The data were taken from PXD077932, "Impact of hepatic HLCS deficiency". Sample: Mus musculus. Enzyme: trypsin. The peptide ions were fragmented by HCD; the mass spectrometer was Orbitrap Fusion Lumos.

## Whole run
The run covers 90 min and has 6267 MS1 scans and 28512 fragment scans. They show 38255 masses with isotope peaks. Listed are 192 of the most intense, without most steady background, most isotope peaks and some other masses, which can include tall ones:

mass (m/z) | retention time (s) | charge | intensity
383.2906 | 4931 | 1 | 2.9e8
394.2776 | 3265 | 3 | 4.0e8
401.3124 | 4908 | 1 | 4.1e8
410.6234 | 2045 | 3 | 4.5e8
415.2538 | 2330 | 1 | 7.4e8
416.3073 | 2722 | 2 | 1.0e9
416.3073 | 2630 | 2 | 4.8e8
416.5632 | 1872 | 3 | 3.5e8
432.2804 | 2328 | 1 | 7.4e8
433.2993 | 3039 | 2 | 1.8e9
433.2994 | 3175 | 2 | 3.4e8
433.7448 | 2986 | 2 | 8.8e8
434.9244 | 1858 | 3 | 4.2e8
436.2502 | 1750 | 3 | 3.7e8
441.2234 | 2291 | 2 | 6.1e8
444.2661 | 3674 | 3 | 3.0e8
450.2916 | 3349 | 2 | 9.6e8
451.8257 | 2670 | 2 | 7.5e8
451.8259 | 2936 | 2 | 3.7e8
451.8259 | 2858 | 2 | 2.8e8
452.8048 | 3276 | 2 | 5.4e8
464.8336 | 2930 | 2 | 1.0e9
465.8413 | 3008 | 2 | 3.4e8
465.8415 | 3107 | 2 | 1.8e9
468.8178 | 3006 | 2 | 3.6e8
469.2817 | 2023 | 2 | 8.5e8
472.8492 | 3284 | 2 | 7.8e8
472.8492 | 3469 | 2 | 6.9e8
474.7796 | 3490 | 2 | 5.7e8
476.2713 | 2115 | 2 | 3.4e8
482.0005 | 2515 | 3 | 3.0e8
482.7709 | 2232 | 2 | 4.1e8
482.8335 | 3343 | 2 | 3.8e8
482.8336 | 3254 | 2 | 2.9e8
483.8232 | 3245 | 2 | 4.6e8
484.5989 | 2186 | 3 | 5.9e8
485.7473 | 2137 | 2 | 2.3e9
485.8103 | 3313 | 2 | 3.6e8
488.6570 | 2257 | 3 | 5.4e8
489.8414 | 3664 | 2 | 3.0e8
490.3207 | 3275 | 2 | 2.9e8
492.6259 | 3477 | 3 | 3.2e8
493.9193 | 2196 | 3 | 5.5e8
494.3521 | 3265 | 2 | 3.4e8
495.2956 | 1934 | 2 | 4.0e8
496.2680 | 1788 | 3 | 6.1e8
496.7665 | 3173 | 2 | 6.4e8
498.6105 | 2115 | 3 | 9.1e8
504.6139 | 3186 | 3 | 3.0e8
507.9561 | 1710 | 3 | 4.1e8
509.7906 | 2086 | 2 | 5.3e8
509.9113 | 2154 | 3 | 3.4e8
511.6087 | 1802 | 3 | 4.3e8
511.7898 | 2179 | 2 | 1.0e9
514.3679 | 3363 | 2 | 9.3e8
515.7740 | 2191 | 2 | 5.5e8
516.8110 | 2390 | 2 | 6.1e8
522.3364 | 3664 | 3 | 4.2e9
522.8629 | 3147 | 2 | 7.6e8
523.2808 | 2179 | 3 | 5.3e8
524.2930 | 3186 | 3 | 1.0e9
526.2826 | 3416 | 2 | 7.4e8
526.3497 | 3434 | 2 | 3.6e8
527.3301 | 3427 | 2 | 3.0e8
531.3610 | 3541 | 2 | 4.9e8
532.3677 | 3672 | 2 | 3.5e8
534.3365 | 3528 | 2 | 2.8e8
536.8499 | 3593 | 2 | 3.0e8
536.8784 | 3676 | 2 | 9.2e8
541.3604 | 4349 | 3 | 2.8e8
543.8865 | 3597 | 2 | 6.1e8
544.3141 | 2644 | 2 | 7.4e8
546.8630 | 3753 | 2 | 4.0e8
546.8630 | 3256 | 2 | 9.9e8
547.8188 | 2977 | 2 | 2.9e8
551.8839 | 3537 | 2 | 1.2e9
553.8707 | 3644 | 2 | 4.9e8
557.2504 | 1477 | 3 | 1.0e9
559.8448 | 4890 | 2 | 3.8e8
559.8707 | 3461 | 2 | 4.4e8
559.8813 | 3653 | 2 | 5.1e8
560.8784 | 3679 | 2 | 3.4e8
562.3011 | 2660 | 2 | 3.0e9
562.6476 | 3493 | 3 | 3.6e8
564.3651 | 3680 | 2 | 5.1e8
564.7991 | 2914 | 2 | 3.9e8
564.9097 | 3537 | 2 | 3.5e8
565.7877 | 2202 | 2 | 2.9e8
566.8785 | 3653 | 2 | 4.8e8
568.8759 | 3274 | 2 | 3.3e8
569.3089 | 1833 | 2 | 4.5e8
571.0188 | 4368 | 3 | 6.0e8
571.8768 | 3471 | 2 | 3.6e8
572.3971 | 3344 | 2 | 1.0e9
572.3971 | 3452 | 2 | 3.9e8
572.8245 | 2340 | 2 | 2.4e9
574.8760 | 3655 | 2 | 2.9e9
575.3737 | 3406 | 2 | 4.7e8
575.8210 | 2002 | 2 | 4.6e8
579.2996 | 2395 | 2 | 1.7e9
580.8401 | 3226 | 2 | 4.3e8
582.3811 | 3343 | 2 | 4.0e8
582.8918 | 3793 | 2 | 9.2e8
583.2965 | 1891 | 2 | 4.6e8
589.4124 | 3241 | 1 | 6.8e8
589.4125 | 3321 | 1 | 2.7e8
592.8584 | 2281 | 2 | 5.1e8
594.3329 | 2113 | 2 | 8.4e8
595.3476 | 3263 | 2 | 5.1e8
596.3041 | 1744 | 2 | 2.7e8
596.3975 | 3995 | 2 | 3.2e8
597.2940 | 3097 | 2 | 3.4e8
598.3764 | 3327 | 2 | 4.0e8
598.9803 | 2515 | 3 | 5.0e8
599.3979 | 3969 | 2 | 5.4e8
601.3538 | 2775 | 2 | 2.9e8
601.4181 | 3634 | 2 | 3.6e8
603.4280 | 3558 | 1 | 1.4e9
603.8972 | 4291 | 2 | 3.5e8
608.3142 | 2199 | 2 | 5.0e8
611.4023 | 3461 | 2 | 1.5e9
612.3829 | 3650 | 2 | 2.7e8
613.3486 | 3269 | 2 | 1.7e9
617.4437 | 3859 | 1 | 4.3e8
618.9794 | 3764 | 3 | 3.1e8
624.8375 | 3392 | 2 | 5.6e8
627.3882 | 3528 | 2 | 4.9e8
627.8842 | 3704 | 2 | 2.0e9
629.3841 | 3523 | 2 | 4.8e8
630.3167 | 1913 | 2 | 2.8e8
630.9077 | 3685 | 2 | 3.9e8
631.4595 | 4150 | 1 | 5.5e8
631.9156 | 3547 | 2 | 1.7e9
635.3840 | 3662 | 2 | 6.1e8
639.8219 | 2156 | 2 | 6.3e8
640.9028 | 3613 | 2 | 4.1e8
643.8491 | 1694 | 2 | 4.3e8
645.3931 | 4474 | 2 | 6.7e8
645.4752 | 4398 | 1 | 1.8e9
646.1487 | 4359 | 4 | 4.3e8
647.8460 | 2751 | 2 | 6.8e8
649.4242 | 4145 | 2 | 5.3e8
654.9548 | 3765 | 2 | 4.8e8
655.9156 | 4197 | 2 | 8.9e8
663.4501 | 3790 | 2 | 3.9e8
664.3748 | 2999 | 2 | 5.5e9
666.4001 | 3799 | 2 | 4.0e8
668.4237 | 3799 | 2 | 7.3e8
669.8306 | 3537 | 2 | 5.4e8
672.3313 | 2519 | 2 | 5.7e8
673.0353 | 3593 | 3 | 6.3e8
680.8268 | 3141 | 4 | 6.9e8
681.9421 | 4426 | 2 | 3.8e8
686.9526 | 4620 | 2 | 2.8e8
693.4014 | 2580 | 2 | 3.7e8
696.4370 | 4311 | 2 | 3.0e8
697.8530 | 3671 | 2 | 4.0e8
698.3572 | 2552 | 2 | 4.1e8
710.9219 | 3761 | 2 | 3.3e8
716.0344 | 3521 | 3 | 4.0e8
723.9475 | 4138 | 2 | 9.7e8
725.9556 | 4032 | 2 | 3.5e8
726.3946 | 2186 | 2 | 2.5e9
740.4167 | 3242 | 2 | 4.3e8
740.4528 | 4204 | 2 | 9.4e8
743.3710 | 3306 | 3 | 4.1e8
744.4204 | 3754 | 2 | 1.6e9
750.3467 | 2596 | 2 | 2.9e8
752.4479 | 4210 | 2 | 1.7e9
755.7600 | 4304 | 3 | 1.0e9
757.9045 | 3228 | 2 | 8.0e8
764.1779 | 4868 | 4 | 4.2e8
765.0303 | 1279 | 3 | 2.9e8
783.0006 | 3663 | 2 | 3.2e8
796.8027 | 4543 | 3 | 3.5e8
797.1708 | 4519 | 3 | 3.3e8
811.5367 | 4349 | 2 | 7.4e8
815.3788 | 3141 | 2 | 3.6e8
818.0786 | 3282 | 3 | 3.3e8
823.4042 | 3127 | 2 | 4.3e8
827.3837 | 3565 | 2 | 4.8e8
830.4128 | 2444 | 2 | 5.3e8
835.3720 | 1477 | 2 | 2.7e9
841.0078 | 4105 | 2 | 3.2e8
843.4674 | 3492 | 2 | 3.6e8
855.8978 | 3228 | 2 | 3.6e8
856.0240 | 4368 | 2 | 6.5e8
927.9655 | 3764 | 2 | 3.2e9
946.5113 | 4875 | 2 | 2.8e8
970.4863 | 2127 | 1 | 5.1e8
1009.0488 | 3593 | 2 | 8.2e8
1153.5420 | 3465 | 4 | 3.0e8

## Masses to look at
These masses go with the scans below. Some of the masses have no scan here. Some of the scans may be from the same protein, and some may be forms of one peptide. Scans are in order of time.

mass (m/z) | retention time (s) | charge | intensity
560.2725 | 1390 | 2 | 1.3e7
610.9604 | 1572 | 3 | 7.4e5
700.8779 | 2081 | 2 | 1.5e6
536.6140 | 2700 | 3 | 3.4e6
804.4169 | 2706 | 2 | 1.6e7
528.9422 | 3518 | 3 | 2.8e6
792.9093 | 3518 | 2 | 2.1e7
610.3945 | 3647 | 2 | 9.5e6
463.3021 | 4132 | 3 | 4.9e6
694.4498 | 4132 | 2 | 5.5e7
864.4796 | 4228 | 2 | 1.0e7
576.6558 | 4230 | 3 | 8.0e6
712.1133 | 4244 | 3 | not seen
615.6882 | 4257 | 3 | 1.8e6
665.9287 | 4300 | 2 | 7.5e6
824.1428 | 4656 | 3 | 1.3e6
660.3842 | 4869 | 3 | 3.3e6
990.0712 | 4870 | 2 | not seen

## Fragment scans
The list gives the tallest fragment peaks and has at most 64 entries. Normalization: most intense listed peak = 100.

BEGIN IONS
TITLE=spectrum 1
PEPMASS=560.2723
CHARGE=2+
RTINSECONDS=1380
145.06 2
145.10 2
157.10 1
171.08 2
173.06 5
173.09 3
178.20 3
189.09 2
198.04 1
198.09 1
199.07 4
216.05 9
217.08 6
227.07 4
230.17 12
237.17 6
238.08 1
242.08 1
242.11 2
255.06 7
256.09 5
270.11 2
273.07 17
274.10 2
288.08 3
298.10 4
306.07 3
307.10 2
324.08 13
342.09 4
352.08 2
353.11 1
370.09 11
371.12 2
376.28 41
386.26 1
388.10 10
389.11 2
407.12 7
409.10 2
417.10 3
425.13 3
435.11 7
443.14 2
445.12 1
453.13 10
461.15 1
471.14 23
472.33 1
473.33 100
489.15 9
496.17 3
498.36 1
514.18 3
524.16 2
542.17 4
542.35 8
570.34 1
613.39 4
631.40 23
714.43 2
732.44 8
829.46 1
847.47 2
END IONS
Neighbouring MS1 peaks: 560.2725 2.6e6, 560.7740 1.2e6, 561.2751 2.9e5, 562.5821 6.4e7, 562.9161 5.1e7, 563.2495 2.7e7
Call: no peptide assigned

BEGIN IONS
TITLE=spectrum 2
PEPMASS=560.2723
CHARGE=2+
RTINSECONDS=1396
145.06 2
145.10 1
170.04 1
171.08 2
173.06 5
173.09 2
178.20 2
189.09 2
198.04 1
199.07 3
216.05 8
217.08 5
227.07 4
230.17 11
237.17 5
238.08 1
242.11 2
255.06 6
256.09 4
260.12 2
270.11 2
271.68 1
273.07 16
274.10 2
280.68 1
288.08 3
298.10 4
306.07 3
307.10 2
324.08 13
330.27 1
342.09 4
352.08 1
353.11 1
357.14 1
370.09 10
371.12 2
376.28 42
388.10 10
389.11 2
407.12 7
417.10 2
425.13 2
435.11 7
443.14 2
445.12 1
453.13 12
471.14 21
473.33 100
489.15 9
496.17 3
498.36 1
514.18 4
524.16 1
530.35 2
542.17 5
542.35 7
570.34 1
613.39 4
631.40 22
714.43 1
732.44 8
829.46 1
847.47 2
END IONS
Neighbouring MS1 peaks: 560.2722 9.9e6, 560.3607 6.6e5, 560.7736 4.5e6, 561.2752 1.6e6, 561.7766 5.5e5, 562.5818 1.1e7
Call: EDDETGPK[+229.1629]
Match confidence: long shot, 30%
Other candidates: EDDETPGK[+229.1629] (long shot, 10%)
Explained peaks for the first candidate:
217.08: a(2)
227.07: b(2)-H2O
230.17: tag ion
342.09: b(3)-H2O
376.28: y(1)
471.14: b(4)-H2O
473.33: y(2)
489.15: b(4)
530.35: y(3)
613.39: y(4)-H2O
631.40: y(4)

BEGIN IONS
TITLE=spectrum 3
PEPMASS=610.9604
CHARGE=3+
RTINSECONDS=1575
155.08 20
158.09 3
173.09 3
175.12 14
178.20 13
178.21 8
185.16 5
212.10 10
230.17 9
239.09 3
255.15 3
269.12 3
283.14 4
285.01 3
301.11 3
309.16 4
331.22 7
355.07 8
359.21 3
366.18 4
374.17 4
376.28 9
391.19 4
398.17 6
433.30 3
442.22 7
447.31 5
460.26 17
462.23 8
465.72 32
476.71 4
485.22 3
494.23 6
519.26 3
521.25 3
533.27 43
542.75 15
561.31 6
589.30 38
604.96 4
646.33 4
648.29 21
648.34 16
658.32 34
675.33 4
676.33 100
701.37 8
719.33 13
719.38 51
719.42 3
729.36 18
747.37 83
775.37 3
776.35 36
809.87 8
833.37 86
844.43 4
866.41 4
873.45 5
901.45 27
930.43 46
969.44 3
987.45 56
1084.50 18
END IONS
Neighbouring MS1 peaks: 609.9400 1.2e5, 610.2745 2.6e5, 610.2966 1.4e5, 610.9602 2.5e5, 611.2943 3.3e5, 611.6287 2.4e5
Call: [+229.1629]-TEESAPGPGGADAASER
Match confidence: near certain, 99%
Explained peaks:
155.08: PG internal
158.09: y(1)-NH3
175.12: y(1)
212.10: GPG internal
230.17: tag ion
269.12: GPGG internal
283.14: PGGA internal
301.11: GGAD internal
309.16: PGPG internal
331.22: b(1)
366.18: PGPGG internal
374.17: y(3)-NH3
391.19: y(3)
398.17: PGGAD internal
460.26: b(2)
462.23: y(4)
465.72: y(10) 2+
485.22: y(11)-H2O 2+
494.23: y(11) 2+
533.27: y(5)
542.75: y(12) 2+
561.31: a(3)
589.30: b(3)
604.96: p-H2O 3+
648.29: y(6)
648.34: a(4)
658.32: b(4)-H2O
676.33: b(4)
719.33: y(7)
719.38: a(5)
729.36: b(5)-H2O
747.37: b(5)
776.35: y(8)
833.37: y(9)
844.43: b(6)
873.45: a(7)
901.45: b(7)
930.43: y(10)
969.44: y(11)-H2O
987.45: y(11)
1084.50: y(12)

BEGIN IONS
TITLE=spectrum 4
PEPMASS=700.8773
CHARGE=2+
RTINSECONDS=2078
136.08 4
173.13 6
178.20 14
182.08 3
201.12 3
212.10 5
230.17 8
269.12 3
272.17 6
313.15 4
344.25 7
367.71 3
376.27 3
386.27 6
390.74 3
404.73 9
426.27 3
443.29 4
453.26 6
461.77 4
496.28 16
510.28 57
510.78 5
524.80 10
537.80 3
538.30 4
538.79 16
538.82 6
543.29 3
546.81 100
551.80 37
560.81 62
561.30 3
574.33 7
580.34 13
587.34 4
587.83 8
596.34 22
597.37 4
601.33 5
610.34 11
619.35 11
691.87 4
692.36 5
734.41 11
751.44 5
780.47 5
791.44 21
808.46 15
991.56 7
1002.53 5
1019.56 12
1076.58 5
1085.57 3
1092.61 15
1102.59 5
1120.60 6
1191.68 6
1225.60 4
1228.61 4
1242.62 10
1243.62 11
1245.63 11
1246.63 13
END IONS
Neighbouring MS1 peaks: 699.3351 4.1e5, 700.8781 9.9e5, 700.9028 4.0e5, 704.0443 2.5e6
Call: [+229.1629]-RGPGPGGPNTVY
Match confidence: near certain, 99%
Explained peaks:
136.08: imm. Y
173.13: TV-CO internal
182.08: y(1)
201.12: TV internal
212.10: PN internal
230.17: tag ion
269.12: GPN internal
313.15: PNT internal
367.71: b(6)-NH3 2+
386.27: b(1)
404.73: b(7) 2+
426.27: b(2)-NH3
443.29: b(2)
453.26: b(8) 2+
510.28: b(9) 2+
551.80: b(10)-H2O 2+
560.81: b(10) 2+
580.34: b(4)-NH3
597.37: b(4)
601.33: b(11)-H2O 2+
610.34: b(11) 2+
691.87: p-H2O 2+
692.36: p-NH3 2+
734.41: b(6)-NH3
751.44: b(6)
780.47: a(7)
791.44: b(7)-NH3
808.46: b(7)
991.56: a(9)
1002.53: b(9)-NH3
1019.56: b(9)
1092.61: a(10)
1102.59: b(10)-H2O
1120.60: b(10)

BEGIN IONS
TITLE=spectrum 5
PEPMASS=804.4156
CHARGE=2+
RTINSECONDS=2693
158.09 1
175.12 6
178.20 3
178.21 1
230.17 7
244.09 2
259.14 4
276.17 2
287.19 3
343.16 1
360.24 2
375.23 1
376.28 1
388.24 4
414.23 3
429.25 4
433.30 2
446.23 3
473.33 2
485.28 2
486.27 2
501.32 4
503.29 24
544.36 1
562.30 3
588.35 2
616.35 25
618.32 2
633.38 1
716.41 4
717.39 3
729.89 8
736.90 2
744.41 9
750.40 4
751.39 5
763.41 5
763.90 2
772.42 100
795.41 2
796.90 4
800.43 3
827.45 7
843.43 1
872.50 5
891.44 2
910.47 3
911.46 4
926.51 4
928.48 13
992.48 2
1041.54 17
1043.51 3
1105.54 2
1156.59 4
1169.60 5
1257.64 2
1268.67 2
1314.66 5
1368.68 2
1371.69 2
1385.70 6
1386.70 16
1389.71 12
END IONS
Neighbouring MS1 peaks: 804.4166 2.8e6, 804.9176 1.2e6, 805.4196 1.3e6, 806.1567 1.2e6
Call: [+229.1629]-GTLDQM[+15.9949]VDQVTR
Match confidence: near certain, 99%
Explained peaks:
158.09: y(1)-NH3
175.12: y(1)
230.17: tag ion
259.14: y(2)-NH3
276.17: y(2)
287.19: b(1)
343.16: VDQ internal
360.24: a(2)
375.23: y(3)
388.24: b(2)
473.33: a(3)
485.28: y(4)-H2O
486.27: y(4)-NH3
501.32: b(3)
503.29: y(4)
588.35: a(4)
616.35: b(4)
618.32: y(5)
716.41: a(5)
717.39: y(6)
744.41: b(5)
772.42: p-CH4SO 2+
795.41: p-H2O 2+
800.43: y(7)-CH4SO
827.45: b(6)-CH4SO
891.44: b(6)
926.51: b(7)-CH4SO
928.48: y(8)-CH4SO
992.48: y(8)
1041.54: b(8)-CH4SO
1043.51: y(9)-CH4SO
1105.54: b(8)
1156.59: y(10)-CH4SO
1169.60: b(9)-CH4SO
1257.64: y(11)-CH4SO
1268.67: b(10)-CH4SO
1314.66: b(10)-H2O

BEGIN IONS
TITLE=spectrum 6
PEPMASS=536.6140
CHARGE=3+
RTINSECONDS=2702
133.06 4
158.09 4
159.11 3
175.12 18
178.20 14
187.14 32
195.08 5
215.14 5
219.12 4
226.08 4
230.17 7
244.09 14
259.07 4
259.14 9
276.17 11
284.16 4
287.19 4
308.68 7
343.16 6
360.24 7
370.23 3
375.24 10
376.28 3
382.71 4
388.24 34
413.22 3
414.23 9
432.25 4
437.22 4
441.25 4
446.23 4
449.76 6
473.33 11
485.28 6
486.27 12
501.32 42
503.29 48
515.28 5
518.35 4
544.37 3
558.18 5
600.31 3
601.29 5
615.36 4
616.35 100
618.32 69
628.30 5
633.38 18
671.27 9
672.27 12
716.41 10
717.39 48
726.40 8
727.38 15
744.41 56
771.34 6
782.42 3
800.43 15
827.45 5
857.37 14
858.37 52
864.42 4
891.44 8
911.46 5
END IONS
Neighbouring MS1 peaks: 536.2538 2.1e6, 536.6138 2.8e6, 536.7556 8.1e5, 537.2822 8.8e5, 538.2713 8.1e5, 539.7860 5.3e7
The same neutral mass as scan 5, at another charge and at about the same time. Shared peaks include that scan's b(5), b(6), y(1), y(2), y(3), y(4), y(5) and y(6).
Call: [+229.1629]-GTLDQM[+15.9949]VDQVTR
Match confidence: near certain, 99%
Explained peaks:
158.09: y(1)-NH3
175.12: y(1)
187.14: TL-CO internal
215.14: TL internal
230.17: tag ion
244.09: DQ internal
259.14: y(2)-NH3
276.17: y(2)
287.19: b(1)
343.16: VDQ internal
360.24: a(2)
370.23: b(2)-H2O
375.24: y(3)
388.24: b(2)
473.33: a(3)
485.28: y(4)-H2O
486.27: y(4)-NH3
501.32: b(3)
503.29: y(4)
515.28: p-CH4SO 3+
600.31: y(5)-H2O
601.29: y(5)-NH3
616.35: b(4)
618.32: y(5)
716.41: a(5)
717.39: y(6)
726.40: b(5)-H2O
727.38: b(5)-NH3
744.41: b(5)
800.43: y(7)-CH4SO
827.45: b(6)-CH4SO
864.42: y(7)
891.44: b(6)

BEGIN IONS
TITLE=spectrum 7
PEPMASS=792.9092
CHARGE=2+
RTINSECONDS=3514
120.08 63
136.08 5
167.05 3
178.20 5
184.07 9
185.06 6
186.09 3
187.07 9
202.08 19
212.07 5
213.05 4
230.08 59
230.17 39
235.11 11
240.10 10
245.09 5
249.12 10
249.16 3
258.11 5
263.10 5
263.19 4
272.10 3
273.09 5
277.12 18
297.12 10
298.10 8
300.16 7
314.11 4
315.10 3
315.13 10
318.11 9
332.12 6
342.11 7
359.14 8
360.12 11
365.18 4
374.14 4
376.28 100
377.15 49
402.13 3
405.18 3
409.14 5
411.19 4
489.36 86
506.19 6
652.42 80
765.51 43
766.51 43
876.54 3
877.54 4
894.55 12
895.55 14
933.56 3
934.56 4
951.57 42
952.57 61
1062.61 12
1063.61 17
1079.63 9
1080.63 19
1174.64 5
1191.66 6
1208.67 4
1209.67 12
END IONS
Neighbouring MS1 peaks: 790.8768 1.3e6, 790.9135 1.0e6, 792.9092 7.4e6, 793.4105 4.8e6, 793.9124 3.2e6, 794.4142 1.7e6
Call: NDFEQGELYLK[+229.1629]
Match confidence: near certain, 99%
Explained peaks:
120.08: imm. F
136.08: imm. Y
186.09: QG internal
187.07: GE internal
202.08: a(2)
212.07: b(2)-H2O
213.05: b(2)-NH3
230.08: b(2)
230.17: tag ion
235.11: DF-CO internal
240.10: EQ-H2O internal
249.12: FE-CO internal
258.11: EQ internal
263.10: DF internal
277.12: FE internal
297.12: EQG-H2O internal
300.16: GEL internal
315.13: EQG internal
359.14: b(3)-H2O
360.12: b(3)-NH3
376.28: y(1)
377.15: b(3)
405.18: FEQ internal
489.36: y(2)
506.19: b(4)
652.42: y(3)
765.51: y(4)
876.54: y(5)-H2O
894.55: y(5)
933.56: y(6)-H2O
951.57: y(6)
1062.61: y(7)-NH3
1079.63: y(7)
1208.67: y(8)

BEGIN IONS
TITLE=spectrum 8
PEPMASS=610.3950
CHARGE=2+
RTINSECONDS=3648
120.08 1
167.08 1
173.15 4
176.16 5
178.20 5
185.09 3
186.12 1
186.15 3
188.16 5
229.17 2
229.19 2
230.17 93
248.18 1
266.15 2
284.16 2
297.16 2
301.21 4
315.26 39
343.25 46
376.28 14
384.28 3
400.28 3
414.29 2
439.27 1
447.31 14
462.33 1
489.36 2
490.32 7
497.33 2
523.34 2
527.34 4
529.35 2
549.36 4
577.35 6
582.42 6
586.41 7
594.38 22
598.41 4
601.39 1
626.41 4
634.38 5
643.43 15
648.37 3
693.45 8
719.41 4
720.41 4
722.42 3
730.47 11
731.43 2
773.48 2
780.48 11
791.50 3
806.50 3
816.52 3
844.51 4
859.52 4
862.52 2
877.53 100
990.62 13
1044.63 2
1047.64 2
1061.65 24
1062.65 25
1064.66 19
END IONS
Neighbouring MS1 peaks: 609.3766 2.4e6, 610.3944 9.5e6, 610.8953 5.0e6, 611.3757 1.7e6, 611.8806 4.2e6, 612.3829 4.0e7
Call: [+229.1629]-IFSGPLK[+229.1629]
Match confidence: near certain, 99%
Explained peaks:
120.08: imm. F
230.17: tag ion
315.26: a(1)
343.25: b(1)
376.28: y(1)
439.27: y(6) 2+
462.33: a(2)
489.36: y(2)
490.32: b(2)
549.36: a(3)
577.35: b(3)
586.41: y(3)
601.39: p-H2O 2+
626.41: y(4)-NH3
634.38: b(4)
643.43: y(4)
730.47: y(5)
731.43: b(5)
816.52: a(6)
844.51: b(6)
859.52: y(6)-H2O
877.53: y(6)

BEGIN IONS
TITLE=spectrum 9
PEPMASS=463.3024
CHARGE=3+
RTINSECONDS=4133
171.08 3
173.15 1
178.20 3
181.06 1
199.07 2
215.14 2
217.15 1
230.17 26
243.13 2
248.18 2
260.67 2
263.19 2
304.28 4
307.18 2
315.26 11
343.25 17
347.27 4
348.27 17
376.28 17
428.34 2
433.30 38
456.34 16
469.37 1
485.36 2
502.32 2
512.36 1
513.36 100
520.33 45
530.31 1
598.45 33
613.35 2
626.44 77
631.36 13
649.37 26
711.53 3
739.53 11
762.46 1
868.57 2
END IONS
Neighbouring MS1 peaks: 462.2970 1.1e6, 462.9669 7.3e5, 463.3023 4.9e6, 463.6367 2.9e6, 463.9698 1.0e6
Call: [+229.1629]-ILGLIESGK[+229.1629]
Match confidence: near certain, 99%
Explained peaks:
215.14: IE-CO internal
217.15: y(2) 2+
230.17: tag ion
243.13: IE internal
260.67: y(3) 2+
315.26: a(1)
343.25: b(1)
376.28: y(1)
428.34: a(2)
433.30: y(2)
456.34: b(2)
485.36: a(3)
502.32: y(3)-H2O
513.36: b(3)
520.33: y(3)
598.45: a(4)
626.44: b(4)
631.36: y(4)-H2O
649.37: y(4)
711.53: a(5)
739.53: b(5)
762.46: y(5)
868.57: b(6)

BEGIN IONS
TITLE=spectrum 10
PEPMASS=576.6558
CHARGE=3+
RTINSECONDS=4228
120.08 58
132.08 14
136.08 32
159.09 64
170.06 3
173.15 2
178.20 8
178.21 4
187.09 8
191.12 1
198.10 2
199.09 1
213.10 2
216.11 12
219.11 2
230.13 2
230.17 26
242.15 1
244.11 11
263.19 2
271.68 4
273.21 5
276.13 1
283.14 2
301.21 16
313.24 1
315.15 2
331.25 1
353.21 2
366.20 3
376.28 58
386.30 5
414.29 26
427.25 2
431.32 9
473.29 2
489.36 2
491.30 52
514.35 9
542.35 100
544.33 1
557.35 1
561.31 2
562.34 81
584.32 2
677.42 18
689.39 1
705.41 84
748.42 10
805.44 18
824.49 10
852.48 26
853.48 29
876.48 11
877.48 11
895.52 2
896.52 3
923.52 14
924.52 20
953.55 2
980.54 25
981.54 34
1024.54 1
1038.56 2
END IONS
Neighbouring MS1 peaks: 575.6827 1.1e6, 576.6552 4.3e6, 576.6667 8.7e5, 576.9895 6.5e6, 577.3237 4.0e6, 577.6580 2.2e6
Call: [+229.1629]-ALQYFAGWADK[+229.1629]
Match confidence: near certain, 99%
Explained peaks:
120.08: imm. F
136.08: imm. Y
159.09: imm. W
191.12: FA-CO internal
216.11: GW-CO internal
219.11: FA internal
230.17: tag ion
242.15: LQ internal
244.11: GW internal
273.21: a(1)
276.13: FAG internal
301.21: b(1)
315.15: AGW internal
366.20: y(4)-NH3 2+
376.28: y(1)
386.30: a(2)
414.29: b(2)
473.29: y(2)-H2O
491.30: y(2)
514.35: a(3)
542.35: b(3)
544.33: y(3)-H2O
562.34: y(3)
677.42: a(4)
705.41: b(4)
748.42: y(4)
805.44: y(5)
824.49: a(5)
852.48: b(5)
876.48: y(6)
877.48: y(6) isotope
895.52: a(6)
923.52: b(6)
980.54: b(7)

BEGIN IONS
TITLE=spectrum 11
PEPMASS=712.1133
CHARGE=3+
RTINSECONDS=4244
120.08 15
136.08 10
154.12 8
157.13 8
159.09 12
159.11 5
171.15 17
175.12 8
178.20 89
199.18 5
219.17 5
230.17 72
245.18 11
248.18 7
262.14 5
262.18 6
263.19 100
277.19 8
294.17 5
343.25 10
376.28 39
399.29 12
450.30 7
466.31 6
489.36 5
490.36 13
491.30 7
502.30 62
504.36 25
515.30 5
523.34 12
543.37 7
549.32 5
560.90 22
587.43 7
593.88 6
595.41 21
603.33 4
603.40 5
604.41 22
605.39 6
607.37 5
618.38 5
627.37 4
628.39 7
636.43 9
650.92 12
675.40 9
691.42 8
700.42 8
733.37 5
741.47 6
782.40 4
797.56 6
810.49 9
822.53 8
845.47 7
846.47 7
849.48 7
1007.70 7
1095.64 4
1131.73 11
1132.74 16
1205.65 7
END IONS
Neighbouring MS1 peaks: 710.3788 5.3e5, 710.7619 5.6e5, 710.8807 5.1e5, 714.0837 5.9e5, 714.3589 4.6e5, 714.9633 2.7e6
Call: [+229.1629]-FGK[+229.1629]PDPIVSVIFK[+229.1629]
Match confidence: very likely, 90%
Explained peaks:
120.08: imm. F
230.17: tag ion
376.28: y(1)
502.30: b(5) 2+
523.34: y(2)
607.37: b(7) 2+
627.37: GK[+229.1629]PD internal
636.43: y(3)
691.42: b(9)-H2O 2+
700.42: b(9) 2+
822.53: y(5)
1131.73: y(8)

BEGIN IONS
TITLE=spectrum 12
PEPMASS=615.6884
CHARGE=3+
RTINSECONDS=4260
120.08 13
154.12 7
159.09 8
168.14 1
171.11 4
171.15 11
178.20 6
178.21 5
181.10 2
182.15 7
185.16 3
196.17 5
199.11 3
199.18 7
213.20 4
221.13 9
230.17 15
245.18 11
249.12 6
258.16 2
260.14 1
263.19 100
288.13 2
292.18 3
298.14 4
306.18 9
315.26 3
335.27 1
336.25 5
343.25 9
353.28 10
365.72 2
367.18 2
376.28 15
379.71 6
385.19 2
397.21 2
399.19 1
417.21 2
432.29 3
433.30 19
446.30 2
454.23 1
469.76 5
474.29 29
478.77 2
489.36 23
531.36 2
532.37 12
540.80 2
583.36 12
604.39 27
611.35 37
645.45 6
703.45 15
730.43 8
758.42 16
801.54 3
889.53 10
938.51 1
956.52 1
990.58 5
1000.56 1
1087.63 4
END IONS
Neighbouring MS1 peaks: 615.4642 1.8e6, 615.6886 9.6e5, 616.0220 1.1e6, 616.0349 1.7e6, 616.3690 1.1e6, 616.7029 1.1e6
Call: [+229.1629]-IMHFPTWVDLK[+229.1629]
Match confidence: near certain, 99%
Explained peaks:
120.08: imm. F
159.09: imm. W
171.11: PT-CO internal
181.10: PT-H2O internal
199.11: PT internal
230.17: tag ion
245.18: y(2) 2+
260.14: TW-CO internal
288.13: TW internal
306.18: b(3) 2+
315.26: a(1)
343.25: b(1)
367.18: PTW-H2O internal
376.28: y(1)
379.71: b(4) 2+
385.19: PTW internal
446.30: a(2)
469.76: b(6)-H2O 2+
474.29: b(2)
478.77: b(6) 2+
489.36: y(2)
583.36: a(3)
604.39: y(3)
611.35: b(3)
703.45: y(4)
730.43: a(4)
758.42: b(4)
889.53: y(5)
938.51: b(6)-H2O
956.52: b(6)
990.58: y(6)
1087.63: y(7)

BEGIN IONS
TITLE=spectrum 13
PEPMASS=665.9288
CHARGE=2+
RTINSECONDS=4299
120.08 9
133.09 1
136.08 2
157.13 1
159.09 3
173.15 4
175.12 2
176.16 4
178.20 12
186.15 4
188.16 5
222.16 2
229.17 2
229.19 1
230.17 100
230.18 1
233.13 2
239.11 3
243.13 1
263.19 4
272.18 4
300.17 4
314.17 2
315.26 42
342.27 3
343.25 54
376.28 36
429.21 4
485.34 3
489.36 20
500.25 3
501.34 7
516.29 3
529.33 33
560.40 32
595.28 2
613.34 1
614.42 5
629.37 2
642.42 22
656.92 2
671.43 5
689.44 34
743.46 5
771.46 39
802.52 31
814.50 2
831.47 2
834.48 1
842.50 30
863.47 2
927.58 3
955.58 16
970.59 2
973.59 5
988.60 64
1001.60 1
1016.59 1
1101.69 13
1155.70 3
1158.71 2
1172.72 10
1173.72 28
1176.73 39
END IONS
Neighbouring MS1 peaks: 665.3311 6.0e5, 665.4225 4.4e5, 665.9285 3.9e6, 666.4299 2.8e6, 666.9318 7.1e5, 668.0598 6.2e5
Call: [+229.1629]-IWLEALK[+229.1629]
Match confidence: very likely, 95%
Explained peaks:
159.09: imm. W
230.17: tag ion
243.13: LE internal
272.18: WL-CO internal
300.17: WL internal
314.17: LEA internal
315.26: a(1)
343.25: b(1)
376.28: y(1)
429.21: WLE internal
489.36: y(2)
500.25: WLEA internal
501.34: a(2)
529.33: b(2)
560.40: y(3)
614.42: a(3)
642.42: b(3)
656.92: p-H2O 2+
671.43: y(4)-H2O
689.44: y(4)
743.46: a(4)
771.46: b(4)
802.52: y(5)
814.50: a(5)
842.50: b(5)
927.58: a(6)
955.58: b(6)
970.59: y(6)-H2O
988.60: y(6)

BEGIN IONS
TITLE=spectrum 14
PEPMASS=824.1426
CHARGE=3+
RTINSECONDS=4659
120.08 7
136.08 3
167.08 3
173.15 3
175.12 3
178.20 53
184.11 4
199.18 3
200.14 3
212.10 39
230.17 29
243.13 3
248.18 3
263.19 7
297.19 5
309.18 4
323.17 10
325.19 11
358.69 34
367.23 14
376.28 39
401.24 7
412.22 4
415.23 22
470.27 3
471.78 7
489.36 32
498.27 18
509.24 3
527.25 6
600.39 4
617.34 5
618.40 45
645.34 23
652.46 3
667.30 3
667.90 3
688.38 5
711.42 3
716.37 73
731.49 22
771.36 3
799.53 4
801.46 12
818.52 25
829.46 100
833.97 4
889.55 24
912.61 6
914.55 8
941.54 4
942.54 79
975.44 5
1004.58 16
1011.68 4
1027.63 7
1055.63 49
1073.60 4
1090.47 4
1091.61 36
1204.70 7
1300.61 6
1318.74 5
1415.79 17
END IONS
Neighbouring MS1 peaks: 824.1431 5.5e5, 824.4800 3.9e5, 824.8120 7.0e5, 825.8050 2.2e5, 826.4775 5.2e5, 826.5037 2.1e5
Call: [+229.1629]-HMFALLLPNISDASIELK[+229.1629]
Match confidence: near certain, 99%
Explained peaks:
120.08: imm. F
184.11: PN-CO internal
212.10: PN internal
230.17: tag ion
243.13: IE internal
323.17: b(3) 2+
325.19: LPN internal
358.69: b(4) 2+
367.23: b(1)
376.28: y(1)
412.22: PNIS internal
415.23: b(5) 2+
470.27: a(2)
471.78: b(6) 2+
489.36: y(2)
498.27: b(2)
527.25: PNISD internal
600.39: y(3)-H2O
617.34: a(3)
618.40: y(3)
645.34: b(3)
688.38: a(4)
716.37: b(4)
731.49: y(4)
801.46: a(5)
818.52: y(5)
829.46: b(5)
889.55: y(6)
914.55: a(6)
942.54: b(6)
1004.58: y(7)
1027.63: a(7)
1055.63: b(7)
1073.60: y(8)-H2O
1091.61: y(8)
1204.70: y(9)
1318.74: y(10)
1415.79: y(11)

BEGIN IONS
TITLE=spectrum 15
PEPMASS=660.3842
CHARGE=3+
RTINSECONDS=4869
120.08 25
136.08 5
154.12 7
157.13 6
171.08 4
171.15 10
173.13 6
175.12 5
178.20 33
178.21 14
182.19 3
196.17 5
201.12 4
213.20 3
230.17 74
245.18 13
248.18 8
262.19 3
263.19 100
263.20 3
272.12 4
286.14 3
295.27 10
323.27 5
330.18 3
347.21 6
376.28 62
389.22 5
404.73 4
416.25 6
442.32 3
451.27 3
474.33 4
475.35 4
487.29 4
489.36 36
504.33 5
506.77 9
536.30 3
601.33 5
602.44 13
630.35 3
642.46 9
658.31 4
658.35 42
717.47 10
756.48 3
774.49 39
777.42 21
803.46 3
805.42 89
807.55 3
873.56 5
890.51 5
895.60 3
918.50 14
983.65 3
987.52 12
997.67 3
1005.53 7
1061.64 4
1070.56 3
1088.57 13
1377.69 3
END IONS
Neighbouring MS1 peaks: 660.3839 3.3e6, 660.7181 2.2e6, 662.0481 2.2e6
Call: [+229.1629]-WAGGGFLSTVGDLLK[+229.1629]
Match confidence: near certain, 99%
Explained peaks:
120.08: imm. F
173.13: LS-CO internal
201.12: LS internal
230.17: tag ion
245.18: y(2) 2+
272.12: VGD internal
286.14: GDL internal
376.28: y(1)
416.25: b(1)
487.29: b(2)
489.36: y(2)
601.33: b(4)
602.44: y(3)
630.35: a(5)
658.35: b(5)
717.47: y(4)
756.48: y(5)-H2O
774.49: y(5)
777.42: a(6)
805.42: b(6)
873.56: y(6)
890.51: a(7)
918.50: b(7)
987.52: b(8)-H2O
1005.53: b(8)
1061.64: y(8)
1088.57: b(9)-H2O
1377.69: b(12)

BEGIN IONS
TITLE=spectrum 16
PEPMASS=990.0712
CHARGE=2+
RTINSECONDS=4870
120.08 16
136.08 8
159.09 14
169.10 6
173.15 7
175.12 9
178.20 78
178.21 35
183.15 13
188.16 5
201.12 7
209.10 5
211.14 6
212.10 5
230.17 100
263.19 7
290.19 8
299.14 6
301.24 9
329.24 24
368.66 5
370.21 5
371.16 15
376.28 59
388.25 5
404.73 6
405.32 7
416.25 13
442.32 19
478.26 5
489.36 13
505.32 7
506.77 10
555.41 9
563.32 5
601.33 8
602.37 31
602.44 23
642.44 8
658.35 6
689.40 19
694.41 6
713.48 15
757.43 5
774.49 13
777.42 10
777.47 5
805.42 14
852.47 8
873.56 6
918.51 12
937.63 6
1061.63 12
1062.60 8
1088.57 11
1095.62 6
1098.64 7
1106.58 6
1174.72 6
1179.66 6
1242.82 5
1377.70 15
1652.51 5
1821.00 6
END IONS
The same neutral mass as scan 15, in a different charge state and at about the same time. Shared peaks include that scan's b(7), b(12), y(1), y(2), y(3), y(5), y(6) and y(8).
Call: [+229.1629]-WAGGGFLSTVGDLLK[+229.1629]
Match confidence: near certain, 99%
Explained peaks:
120.08: imm. F
159.09: imm. W
230.17: tag ion
376.28: y(1)
388.25: a(1)
416.25: b(1)
489.36: y(2)
601.33: b(4)
602.44: y(3)
658.35: b(5)
774.49: y(5)
777.42: a(6)
805.42: b(6)
873.56: y(6)
918.51: b(7)
1061.63: y(8)
1088.57: b(9)-H2O
1106.58: b(9)
1174.72: y(9)
1377.70: b(12)

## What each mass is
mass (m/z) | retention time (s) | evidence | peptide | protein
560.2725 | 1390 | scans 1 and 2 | EDDETGPK[+229.1629] (only a guess) | -
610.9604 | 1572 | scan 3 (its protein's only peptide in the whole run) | [+229.1629]-TEESAPGPGGADAASER | Slc47a1 (rests on one peptide)
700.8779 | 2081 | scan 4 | [+229.1629]-RGPGPGGPNTVY | Elac2
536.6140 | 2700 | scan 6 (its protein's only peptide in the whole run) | [+229.1629]-GTLDQM[+15.9949]VDQVTR | Afmid (rests on one peptide)
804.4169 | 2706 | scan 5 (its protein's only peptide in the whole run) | [+229.1629]-GTLDQM[+15.9949]VDQVTR | Afmid (rests on one peptide)
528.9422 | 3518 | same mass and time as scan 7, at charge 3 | NDFEQGELYLK[+229.1629] | Lactb
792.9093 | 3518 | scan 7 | NDFEQGELYLK[+229.1629] | Lactb
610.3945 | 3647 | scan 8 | [+229.1629]-IFSGPLK[+229.1629] | Elac2
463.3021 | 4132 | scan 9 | [+229.1629]-ILGLIESGK[+229.1629] | Aldh1a7
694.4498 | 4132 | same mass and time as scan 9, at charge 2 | [+229.1629]-ILGLIESGK[+229.1629] | Aldh1a7
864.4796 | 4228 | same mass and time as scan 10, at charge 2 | [+229.1629]-ALQYFAGWADK[+229.1629] | Aldh1a7
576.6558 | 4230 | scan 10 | [+229.1629]-ALQYFAGWADK[+229.1629] | Aldh1a7
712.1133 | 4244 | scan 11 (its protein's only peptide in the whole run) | [+229.1629]-FGK[+229.1629]PDPIVSVIFK[+229.1629] | Myof (rests on one peptide)
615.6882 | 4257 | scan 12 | [+229.1629]-IMHFPTWVDLK[+229.1629] | Ddx1
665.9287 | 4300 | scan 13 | [+229.1629]-IWLEALK[+229.1629] | Ifi47
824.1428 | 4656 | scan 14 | [+229.1629]-HMFALLLPNISDASIELK[+229.1629] | Ifi47
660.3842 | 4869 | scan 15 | [+229.1629]-WAGGGFLSTVGDLLK[+229.1629] | Lactb
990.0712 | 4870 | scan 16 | [+229.1629]-WAGGGFLSTVGDLLK[+229.1629] | Lactb

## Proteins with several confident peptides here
- Scans 4 and 8: 2 peptides of Zinc phosphodiesterase ELAC protein 2 (Elac2, Q80Y81). These scans cover residues 40-51 and 145-151 of its 831 residues.
- Scans 7, 15 and 16: 2 peptides of Serine beta-lactamase-like protein LACTB, mitochondrial (Lactb, Q9EP89). These scans cover residues 289-299 and 399-413 of its 551 residues.
- Scans 9 and 10: 2 peptides of Aldehyde dehydrogenase, cytosolic 1 (Aldh1a7, O35945). These scans cover residues 129-139 and 354-362 of its 501 residues.
- Scans 13 and 14: 2 peptides of GTP-binding protein (Ifi47, Q61635). These scans cover residues 262-279 and 287-293 of its 420 residues.